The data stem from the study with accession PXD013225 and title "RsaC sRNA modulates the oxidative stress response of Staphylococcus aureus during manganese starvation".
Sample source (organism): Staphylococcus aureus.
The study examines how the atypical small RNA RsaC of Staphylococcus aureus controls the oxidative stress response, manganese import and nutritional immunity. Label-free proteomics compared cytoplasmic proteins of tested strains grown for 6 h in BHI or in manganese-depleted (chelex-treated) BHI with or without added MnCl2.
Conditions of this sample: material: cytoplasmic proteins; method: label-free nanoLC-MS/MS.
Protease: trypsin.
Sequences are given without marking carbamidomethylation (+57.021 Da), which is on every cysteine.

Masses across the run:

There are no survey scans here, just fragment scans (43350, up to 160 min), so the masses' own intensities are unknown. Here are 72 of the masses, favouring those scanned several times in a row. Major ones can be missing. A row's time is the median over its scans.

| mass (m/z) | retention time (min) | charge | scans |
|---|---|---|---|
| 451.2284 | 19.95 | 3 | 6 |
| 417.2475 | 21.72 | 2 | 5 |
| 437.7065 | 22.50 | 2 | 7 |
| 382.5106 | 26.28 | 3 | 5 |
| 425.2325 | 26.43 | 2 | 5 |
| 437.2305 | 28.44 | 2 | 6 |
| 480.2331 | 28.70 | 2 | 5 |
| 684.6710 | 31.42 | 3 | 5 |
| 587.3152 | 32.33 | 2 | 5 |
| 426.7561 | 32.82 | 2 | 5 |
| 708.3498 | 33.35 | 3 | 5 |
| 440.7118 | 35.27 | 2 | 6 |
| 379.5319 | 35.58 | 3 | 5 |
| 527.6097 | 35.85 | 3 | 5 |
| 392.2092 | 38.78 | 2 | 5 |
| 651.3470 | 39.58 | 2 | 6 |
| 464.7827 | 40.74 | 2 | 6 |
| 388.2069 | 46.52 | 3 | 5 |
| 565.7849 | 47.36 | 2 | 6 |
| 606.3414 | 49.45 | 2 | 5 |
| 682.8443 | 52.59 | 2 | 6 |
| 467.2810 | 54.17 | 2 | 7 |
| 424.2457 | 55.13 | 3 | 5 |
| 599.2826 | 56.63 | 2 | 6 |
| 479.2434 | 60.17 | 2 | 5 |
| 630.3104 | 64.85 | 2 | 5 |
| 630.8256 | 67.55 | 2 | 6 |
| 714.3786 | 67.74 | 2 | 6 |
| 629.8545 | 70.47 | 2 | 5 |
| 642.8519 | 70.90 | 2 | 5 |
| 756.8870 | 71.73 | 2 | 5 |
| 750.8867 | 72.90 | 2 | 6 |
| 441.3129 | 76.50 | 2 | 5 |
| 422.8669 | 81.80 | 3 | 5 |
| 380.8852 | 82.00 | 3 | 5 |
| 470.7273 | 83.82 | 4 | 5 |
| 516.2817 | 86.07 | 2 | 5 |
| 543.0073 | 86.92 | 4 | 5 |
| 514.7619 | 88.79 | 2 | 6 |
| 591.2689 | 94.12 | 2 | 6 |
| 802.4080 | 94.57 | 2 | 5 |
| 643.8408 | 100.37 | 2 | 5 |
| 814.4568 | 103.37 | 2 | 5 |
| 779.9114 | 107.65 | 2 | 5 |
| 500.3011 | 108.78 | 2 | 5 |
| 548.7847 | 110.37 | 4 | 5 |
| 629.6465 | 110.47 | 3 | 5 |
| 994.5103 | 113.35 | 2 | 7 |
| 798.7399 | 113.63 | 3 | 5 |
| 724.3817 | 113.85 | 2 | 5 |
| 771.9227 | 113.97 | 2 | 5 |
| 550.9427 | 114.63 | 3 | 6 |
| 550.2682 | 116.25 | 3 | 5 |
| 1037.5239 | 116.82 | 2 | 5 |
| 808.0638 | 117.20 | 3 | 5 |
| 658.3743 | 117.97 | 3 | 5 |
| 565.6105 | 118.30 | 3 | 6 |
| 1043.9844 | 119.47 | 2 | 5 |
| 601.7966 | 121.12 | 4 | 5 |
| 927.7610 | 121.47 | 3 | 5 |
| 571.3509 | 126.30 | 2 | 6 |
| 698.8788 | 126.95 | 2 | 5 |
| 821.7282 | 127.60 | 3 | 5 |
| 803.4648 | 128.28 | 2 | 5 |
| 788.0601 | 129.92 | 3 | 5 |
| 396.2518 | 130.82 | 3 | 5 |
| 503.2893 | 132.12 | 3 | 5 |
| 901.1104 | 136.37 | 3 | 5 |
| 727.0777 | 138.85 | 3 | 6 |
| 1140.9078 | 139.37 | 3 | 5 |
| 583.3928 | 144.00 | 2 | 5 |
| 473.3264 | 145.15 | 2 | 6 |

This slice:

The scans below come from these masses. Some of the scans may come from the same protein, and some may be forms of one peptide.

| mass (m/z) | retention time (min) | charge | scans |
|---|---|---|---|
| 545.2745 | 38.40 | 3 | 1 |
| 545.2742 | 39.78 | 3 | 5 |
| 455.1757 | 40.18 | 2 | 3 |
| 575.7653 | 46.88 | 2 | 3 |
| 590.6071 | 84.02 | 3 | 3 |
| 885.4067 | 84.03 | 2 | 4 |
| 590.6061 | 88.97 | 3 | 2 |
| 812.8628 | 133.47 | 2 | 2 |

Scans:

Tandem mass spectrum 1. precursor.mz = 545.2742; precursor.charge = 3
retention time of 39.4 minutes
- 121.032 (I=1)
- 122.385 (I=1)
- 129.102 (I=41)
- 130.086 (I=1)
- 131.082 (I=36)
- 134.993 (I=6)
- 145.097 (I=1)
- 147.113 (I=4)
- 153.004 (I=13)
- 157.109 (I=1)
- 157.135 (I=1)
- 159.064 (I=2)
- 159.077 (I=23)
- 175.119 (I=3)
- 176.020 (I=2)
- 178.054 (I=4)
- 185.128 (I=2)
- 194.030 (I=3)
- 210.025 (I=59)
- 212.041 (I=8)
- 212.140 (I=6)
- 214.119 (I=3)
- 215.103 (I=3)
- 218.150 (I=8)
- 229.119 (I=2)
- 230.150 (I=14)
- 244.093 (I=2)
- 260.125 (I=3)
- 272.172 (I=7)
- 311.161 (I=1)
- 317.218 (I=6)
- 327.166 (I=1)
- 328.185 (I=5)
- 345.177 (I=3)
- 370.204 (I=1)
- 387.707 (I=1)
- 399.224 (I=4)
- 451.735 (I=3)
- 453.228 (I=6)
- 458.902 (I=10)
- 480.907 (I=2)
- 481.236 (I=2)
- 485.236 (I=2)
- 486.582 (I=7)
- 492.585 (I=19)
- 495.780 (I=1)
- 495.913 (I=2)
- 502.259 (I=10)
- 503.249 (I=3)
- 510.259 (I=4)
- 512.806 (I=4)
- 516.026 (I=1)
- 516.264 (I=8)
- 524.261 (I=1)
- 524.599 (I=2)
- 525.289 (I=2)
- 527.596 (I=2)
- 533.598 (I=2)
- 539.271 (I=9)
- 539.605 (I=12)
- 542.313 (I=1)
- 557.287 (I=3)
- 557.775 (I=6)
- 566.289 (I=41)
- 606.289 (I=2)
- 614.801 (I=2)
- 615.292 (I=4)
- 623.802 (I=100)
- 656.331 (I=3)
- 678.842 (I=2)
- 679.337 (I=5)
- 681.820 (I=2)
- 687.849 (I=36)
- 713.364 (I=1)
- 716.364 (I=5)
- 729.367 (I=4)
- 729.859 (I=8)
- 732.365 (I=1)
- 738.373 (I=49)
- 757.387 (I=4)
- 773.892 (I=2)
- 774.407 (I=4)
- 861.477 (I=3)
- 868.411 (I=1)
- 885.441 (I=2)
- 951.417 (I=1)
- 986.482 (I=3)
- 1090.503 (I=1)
Peak labels: 175.12 (y1 +R) | 272.17 (y2 +P) | 542.31 (y4 +NR) | 774.41 (y6 +TM) | 387.71 (y6(2+)) | 451.74 (y7(2+) +Q) | 502.26 (y8(2+) +T) | 566.29 (y9(2+) +Q) | 623.80 (y10(2+) +D) | 687.85 (y11(2+) +K) | 458.90 (y11(3+)) | 738.37 (y12(2+) +T) | 492.59 (y12(3+)) | 773.89 (y13(2+) +A) | 516.26 (y13(3+)) | 159.08 (b2 +SA) | 260.13 (b3 +T) | 503.25 (b5 +KD) | 481.24 (b9(2+)) | 681.82 (b12(2+) +MNR) | 157.11 (y1-18) | 525.29 (y4-17) | 656.33 (y5-17) | 885.44 (y7-17) | 986.48 (y8-17) | 557.29 (y9-18(2+)) | 557.78 (y9-17(2+)) | 614.80 (y10-18(2+)) | 615.29 (y10-17(2+)) | 678.84 (y11-18(2+)) | 679.34 (y11-17(2+)) | 729.37 (y12-18(2+)) | 729.86 (y12-17(2+)) | 485.24 (b5-18) | 131.08 (a2) | 539.27 (precursor-18(3+)) | 212.14 (int TK-18) | 230.15 (int TK) | 244.09 (int DQ) | 327.17 (int TKD-18) | 345.18 (int TKD) | 539.61 (precursor-18(3+) iso1)
Ranked matches:
1. SATKDQTQTMNRPR - 99%

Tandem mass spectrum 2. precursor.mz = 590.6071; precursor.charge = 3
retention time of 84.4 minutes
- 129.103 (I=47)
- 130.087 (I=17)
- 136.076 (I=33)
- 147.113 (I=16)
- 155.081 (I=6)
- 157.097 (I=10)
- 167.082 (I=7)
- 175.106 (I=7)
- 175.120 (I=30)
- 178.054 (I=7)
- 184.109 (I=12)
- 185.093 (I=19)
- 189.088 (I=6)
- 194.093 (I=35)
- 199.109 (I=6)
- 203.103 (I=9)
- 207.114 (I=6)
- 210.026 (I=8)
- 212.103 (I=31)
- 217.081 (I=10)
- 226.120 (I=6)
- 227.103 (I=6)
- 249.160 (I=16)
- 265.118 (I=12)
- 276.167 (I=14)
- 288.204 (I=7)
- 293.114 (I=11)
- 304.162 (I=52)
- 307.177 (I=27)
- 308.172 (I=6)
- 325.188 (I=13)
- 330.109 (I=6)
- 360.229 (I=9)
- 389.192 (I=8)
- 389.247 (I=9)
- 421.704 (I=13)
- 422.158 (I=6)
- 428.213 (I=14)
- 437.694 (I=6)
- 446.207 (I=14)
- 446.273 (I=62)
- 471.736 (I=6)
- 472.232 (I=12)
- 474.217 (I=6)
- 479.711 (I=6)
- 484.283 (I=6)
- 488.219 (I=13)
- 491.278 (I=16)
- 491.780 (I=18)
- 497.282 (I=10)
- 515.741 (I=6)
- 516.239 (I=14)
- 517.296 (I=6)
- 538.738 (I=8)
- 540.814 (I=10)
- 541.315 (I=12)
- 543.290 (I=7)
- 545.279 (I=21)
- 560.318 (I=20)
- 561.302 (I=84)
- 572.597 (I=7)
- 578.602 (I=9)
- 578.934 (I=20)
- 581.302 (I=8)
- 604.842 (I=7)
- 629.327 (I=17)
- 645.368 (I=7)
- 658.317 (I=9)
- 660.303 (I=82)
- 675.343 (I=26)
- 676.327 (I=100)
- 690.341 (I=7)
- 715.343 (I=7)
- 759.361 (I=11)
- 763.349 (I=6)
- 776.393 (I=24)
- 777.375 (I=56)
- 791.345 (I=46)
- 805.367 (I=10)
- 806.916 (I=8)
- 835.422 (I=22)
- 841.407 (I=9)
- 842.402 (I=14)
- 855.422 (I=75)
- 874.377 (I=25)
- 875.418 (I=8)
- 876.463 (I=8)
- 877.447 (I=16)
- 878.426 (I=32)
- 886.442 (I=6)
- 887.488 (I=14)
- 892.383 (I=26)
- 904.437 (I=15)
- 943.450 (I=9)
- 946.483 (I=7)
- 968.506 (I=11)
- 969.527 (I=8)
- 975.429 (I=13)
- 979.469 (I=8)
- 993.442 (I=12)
Peak labels: 175.12 (y1 +R) | 276.17 (y2 +T) | 389.25 (y3 +L) | 446.27 (y4 +G) | 561.30 (y5 +N(deam)) | 676.33 (y6 +D) | 777.38 (y7 +T) | 389.19 (y7(2+)) | 878.43 (y8 +T) | 979.47 (y9 +T) | 446.21 (b4) | 545.28 (b5 +V) | 660.30 (b6 +D) | 791.35 (b7 +M) | 892.38 (b8 +T) | 993.44 (b9 +T) | 543.29 (y5-18) | 658.32 (y6-18) | 759.36 (y7-18) | 874.38 (b8-18) | 437.69 (b8-18(2+)) | 975.43 (b9-18) | 488.22 (b9-18(2+)) | 538.74 (b10-18(2+)) | 763.35 (a7) | 175.11 (int TT-28) | 185.09 (int TT-18) | 189.09 (int TD-28) | 203.10 (int TT) | 217.08 (int TD)
Ranked matches:
1. KGEMVDMTTTDN(deam)GLTR - 98%

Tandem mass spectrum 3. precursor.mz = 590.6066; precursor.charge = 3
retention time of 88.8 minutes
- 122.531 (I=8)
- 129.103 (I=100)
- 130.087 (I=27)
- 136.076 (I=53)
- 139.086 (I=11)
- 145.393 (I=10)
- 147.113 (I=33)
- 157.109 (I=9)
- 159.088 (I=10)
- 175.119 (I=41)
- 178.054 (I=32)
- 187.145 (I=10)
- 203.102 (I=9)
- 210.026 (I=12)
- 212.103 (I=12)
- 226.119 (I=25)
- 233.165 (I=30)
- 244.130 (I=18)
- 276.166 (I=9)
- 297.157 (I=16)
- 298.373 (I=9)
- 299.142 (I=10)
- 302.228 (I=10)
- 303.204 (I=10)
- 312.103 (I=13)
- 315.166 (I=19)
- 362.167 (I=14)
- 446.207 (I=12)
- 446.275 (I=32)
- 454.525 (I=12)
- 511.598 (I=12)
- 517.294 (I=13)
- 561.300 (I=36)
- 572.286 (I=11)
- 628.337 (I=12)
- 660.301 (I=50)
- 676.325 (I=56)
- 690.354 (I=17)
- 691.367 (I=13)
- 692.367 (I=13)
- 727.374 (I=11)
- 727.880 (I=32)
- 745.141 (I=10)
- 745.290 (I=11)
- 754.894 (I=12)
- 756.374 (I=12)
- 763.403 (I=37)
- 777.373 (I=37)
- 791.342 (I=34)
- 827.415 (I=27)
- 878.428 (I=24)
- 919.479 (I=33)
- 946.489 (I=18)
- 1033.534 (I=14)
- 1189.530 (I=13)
The same precursor as scan 2, but 4 min later. The peaks in common include that scan's b7, y1, y2, y4, y5, y6, y7 and y8.
Peak labels: 175.12 (y1 +R) | 276.17 (y2 +T) | 446.28 (y4 +GL) | 561.30 (y5 +N(deam)) | 676.33 (y6 +D) | 777.37 (y7 +T) | 878.43 (y8 +T) | 315.17 (b3 +KGE) | 446.21 (b4 +M) | 660.30 (b6 +VD) | 791.34 (b7 +M) | 157.11 (y1-18) | 297.16 (b3-18)
Ranked matches:
1. KGEMVDMTTTDN(deam)GLTR - 99%

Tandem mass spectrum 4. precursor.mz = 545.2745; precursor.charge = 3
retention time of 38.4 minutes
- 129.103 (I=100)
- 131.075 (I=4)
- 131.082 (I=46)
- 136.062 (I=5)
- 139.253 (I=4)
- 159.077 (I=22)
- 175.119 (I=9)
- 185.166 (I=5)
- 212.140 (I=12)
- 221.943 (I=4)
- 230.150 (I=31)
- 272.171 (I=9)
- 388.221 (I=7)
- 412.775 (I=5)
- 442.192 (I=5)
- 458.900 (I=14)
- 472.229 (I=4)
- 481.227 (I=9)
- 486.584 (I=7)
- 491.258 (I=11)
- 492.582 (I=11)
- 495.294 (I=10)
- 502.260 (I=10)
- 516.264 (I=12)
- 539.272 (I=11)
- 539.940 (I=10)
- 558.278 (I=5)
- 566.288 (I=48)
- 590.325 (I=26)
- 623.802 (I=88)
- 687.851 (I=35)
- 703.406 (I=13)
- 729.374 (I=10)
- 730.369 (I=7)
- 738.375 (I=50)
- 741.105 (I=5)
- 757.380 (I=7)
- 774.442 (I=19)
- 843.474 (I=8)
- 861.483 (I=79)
The same precursor as scan 1. Shared peaks include scan 1's y8(2+), y9(2+), y10(2+), y11(2+), y11(3+), y12(2+), y12(3+) and y13(3+).
Peak labels: 175.12 (y1 +R) | 272.17 (y2 +P) | 502.26 (y8(2+)) | 566.29 (y9(2+) +Q) | 623.80 (y10(2+) +D) | 687.85 (y11(2+) +K) | 458.90 (y11(3+)) | 738.38 (y12(2+) +T) | 492.58 (y12(3+)) | 516.26 (y13(3+) +A) | 159.08 (b2 +SA) | 388.22 (b4 +TK) | 757.38 (y6-17) | 729.37 (y12-18(2+)) | 472.23 (b9-18(2+)) | 131.08 (a2) | 539.27 (precursor-18(3+))
Ranked matches:
1. SATKDQTQTMNRPR - 99%
Apparently also in the isolation window: TKSALVTGASR, charge 2, m/z 545.82; its peaks: 230.15 (b2) | 491.26 (y5) | 590.33 (y6) | 703.41 (y7) | 861.48 (y9)

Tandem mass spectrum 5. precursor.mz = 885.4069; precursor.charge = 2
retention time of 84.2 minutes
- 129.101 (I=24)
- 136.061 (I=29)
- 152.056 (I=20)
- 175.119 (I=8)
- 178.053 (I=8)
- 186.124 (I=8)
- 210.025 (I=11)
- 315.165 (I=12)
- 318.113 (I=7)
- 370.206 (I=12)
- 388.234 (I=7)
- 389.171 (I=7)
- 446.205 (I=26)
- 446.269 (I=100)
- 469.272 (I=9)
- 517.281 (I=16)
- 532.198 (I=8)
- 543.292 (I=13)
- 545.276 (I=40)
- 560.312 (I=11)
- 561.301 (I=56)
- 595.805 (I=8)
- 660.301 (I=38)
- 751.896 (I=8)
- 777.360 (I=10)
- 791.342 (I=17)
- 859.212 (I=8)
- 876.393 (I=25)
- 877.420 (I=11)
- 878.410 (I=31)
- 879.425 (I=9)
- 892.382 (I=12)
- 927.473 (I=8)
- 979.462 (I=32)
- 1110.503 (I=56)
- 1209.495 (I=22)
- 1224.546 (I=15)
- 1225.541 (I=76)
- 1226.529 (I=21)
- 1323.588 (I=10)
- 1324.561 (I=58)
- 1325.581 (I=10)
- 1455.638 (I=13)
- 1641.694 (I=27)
The same neutral mass as scan 2, at another charge and at about the same time. Recurring here: scan 2's b7, b8, y1, y4, y5, y7, y8 and y9.
Peak labels: 175.12 (y1 +R) | 446.27 (y4 +GLT) | 561.30 (y5 +N(deam)) | 777.36 (y7 +TD) | 878.41 (y8 +T) | 979.46 (y9 +T) | 1110.50 (y10 +M) | 1225.54 (y11 +D) | 1455.64 (y13 +MV) | 1641.69 (y15 +GE) | 186.12 (b2 +KG) | 315.17 (b3 +E) | 446.21 (b4 +M) | 545.28 (b5 +V) | 660.30 (b6 +D) | 791.34 (b7 +M) | 892.38 (b8 +T) | 1209.50 (b11 +TTD) | 1324.56 (b12 +N(deam)) | 543.29 (y5-18) | 517.28 (a5) | 876.39 (precursor-18(2+)) | 318.11 (int GEM)
Ranked matches:
1. KGEMVDMTTTDN(deam)GLTR - 98%

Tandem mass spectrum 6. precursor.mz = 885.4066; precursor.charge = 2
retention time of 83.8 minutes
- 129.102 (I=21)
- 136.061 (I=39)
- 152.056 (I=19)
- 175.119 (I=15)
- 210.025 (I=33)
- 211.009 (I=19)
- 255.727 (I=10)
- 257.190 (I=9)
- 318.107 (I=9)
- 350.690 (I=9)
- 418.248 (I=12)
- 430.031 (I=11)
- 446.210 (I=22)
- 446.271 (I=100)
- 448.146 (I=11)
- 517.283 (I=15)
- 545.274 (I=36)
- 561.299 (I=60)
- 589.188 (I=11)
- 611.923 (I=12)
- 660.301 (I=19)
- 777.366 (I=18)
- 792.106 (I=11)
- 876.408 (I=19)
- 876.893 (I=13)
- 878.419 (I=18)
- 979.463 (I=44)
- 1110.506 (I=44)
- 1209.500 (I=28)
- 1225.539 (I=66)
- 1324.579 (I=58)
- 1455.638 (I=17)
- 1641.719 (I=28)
The same precursor as scan 5 and at about the same time. Recurring here: scan 5's y5, y7, y8, y9, y10, y11, y13 and y15.
Peak labels: 175.12 (y1 +R) | 446.27 (y4 +GLT) | 561.30 (y5 +N(deam)) | 777.37 (y7 +TD) | 878.42 (y8 +T) | 979.46 (y9 +T) | 1110.51 (y10 +M) | 1225.54 (y11 +D) | 1455.64 (y13 +MV) | 1641.72 (y15 +GE) | 446.21 (b4) | 545.27 (b5 +V) | 660.30 (b6 +D) | 1209.50 (b11) | 876.41 (precursor-18(2+)) | 876.89 (precursor-17(2+))
Ranked matches:
1. KGEMVDMTTTDN(deam)GLTR - 99%

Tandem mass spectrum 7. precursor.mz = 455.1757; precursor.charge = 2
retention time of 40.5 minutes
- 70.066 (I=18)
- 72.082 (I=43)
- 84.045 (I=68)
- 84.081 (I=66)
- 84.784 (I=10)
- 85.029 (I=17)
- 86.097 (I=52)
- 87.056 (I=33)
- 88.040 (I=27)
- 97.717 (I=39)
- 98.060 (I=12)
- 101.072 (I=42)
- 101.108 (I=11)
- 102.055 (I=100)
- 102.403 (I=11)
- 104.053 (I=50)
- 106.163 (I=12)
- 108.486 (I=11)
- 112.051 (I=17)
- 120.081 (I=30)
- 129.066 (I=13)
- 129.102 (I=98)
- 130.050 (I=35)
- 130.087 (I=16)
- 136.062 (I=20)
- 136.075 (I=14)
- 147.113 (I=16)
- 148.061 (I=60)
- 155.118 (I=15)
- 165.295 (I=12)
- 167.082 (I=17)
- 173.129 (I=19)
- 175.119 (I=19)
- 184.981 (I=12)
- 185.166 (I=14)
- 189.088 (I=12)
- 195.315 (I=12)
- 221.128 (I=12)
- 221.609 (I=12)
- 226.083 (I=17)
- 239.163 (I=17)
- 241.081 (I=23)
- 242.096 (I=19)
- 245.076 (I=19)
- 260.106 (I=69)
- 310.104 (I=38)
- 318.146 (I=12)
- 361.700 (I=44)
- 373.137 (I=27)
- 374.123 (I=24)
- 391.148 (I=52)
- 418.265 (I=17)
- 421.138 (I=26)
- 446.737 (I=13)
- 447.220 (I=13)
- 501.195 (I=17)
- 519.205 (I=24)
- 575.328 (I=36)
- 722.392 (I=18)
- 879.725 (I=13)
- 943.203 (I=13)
Peak labels: 148.06 (y1 +E) | 260.11 (b2 +QM) | 391.15 (b3 +M) | 519.21 (b4 +Q) | 130.05 (y1-18) | 245.08 (y2-17) | 242.10 (b2-18) | 373.14 (b3-18) | 374.12 (b3-17) | 501.20 (b4-18) | 101.07 (a1) | 84.05 (imm(E-18)) | 87.06 (imm(N)) | 102.06 (imm(E)) | 104.05 (imm(M))
Ranked matches:
1. QMMQENE - 98%

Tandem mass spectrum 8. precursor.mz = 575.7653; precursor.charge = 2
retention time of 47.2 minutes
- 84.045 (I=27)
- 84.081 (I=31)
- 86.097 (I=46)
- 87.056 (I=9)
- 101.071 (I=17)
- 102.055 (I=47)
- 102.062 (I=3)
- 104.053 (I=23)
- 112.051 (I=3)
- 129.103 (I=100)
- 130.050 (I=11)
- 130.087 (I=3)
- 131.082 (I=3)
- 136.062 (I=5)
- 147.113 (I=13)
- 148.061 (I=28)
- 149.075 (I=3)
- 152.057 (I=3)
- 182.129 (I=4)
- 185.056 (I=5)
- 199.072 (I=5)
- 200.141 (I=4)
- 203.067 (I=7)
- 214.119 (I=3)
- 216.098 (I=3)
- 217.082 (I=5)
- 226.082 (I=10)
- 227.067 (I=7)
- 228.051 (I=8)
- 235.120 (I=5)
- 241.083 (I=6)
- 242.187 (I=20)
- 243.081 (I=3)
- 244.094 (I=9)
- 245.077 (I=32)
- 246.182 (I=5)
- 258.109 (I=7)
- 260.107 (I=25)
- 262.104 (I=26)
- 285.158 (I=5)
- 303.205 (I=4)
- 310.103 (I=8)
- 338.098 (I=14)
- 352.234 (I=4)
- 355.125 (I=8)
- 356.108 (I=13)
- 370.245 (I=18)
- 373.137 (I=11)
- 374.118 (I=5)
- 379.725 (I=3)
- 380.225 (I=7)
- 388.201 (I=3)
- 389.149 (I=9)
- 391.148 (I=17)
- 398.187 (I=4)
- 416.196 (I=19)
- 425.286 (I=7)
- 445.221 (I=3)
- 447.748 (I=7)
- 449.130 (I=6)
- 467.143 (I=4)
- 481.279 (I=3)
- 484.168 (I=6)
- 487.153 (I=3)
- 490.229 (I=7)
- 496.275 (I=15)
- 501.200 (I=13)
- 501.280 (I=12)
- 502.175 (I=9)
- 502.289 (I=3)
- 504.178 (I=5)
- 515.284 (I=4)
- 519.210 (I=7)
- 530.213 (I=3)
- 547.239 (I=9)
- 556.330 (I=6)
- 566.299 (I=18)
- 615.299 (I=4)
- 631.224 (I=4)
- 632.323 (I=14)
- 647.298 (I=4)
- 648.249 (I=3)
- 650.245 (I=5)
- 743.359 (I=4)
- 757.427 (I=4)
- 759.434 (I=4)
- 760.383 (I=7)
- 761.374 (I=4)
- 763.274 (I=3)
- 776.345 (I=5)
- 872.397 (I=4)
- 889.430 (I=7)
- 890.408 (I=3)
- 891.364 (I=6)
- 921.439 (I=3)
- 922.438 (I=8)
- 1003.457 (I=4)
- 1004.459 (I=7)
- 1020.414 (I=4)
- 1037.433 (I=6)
Relative to scan 7, this peptide measures about 241.18 Da heavier. Shared peaks include scan 7's y1. Shifted by that mass: that scan's b2 to 501.28 (b4 here), b3 to 632.32 (b5 here), b4 to 760.38 (b6 here).
Peak labels: 148.06 (y1 +E) | 262.10 (y2 +N) | 391.15 (y3 +E) | 519.21 (y4 +Q) | 650.25 (y5 +M) | 1037.43 (y8 +KQM) | 242.19 (b2 +IK) | 370.25 (b3 +Q) | 501.28 (b4 +M) | 632.32 (b5 +M) | 760.38 (b6 +Q) | 889.43 (b7 +E) | 445.22 (b7(2+)) | 1003.46 (b8 +N) | 130.05 (y1-18) | 244.09 (y2-18) | 245.08 (y2-17) | 373.14 (y3-18) | 374.12 (y3-17) | 501.20 (y4-18) | 502.18 (y4-17) | 763.27 (y6-18) | 1020.41 (y8-17) | 352.23 (b3-18) | 615.30 (b5-17) | 743.36 (b6-17) | 872.40 (b7-17) | 388.20 (int KQM) | 389.15 (int MQE) | 84.05 (imm(E-18)) | 84.08 (imm(K-17)) | 86.10 (imm(L/I)) | 87.06 (imm(N)) | 101.07 (imm(Q)) | 102.06 (imm(E)) | 104.05 (imm(M))
Ranked matches:
1. IKQMMQENE - 99%

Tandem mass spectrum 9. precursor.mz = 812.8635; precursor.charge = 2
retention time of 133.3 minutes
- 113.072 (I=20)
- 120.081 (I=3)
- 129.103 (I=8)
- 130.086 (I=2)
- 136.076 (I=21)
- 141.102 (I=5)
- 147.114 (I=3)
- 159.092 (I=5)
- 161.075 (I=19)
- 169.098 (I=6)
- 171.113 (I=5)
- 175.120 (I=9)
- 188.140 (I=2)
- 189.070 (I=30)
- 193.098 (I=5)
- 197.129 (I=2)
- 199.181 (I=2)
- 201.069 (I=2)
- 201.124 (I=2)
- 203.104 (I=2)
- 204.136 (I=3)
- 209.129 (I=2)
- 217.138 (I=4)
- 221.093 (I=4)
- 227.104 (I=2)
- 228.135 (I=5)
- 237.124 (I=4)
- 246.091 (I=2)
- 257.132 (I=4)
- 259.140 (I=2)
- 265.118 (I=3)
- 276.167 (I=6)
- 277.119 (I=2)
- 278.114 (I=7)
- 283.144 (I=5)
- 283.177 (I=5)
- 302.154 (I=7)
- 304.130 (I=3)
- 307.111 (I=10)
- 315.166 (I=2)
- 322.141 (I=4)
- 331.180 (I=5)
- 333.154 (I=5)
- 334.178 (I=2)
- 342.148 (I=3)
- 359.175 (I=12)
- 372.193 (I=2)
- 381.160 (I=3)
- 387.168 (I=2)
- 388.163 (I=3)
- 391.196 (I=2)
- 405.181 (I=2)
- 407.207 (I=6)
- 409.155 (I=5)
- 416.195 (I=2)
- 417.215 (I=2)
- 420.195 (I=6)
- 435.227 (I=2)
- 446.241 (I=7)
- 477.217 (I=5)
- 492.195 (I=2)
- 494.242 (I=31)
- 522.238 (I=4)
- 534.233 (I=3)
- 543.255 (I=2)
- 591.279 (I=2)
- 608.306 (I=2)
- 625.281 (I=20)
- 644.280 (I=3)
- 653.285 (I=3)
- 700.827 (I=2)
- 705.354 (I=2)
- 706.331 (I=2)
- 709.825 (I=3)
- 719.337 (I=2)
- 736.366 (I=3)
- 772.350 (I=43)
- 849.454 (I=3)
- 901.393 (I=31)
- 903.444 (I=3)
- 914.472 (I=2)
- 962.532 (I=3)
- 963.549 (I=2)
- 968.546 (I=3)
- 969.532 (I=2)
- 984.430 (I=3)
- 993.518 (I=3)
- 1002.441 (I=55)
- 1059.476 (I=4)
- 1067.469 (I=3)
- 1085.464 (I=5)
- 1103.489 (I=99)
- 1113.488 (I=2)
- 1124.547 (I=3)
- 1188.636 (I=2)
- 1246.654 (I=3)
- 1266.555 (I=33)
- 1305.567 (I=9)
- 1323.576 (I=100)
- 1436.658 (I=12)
Peak labels: 175.12 (y1 +R) | 276.17 (y2 +T) | 407.21 (y3 +M) | 494.24 (y4 +S) | 625.28 (y5 +M) | 772.35 (y6 +F) | 901.39 (y7 +E) | 1002.44 (y8 +T) | 1103.49 (y9 +T) | 1266.56 (y10 +Y) | 1323.58 (y11 +G) | 1436.66 (y12 +I) | 189.07 (b2 +GM) | 302.15 (b3 +I) | 359.18 (b4 +G) | 522.24 (b5 +Y) | 259.14 (y2-17) | 477.22 (y4-17) | 984.43 (y8-18) | 1305.57 (y11-18) | 653.29 (y11-18(2+)) | 709.83 (y12-18(2+)) | 706.33 (b7-18) | 161.08 (a2) | 331.18 (a4) | 171.11 (int IG) | 193.10 (int GY-28) | 203.10 (int TT) | 221.09 (int GY) | 237.12 (int YT-28) | 265.12 (int YT) | 277.12 (int EF) | 304.13 (int GYT-18) | 322.14 (int GYT) | 334.18 (int IGY) | 435.23 (int IGYT) | 120.08 (imm(F)) | 136.08 (imm(Y))
Ranked matches:
1. GMIGYTTEFMSMTR - 99%

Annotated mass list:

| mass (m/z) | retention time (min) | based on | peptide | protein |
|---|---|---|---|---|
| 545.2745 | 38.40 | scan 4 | SATKDQTQTMNRPR | typA |
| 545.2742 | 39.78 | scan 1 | SATKDQTQTMNRPR | typA |
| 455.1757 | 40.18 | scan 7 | QMMQENE | typA |
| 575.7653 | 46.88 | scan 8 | IKQMMQENE | typA |
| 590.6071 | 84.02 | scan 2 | KGEMVDMTTTDN(deam)GLTR | typA |
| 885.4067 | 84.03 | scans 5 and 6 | KGEMVDMTTTDN(deam)GLTR | typA |
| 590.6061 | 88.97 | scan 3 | KGEMVDMTTTDN(deam)GLTR | typA |
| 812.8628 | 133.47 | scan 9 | GMIGYTTEFMSMTR | typA |

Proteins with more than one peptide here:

- Scans 1, 2, 3, 4, 5, 6, 7, 8 and 9: 5 peptides of Large ribosomal subunit assembly factor BipA (typA, A0A6A9GV69). These scans cover residues 426-441, 450-463, 551-564 and 607-615 of its 615 residues.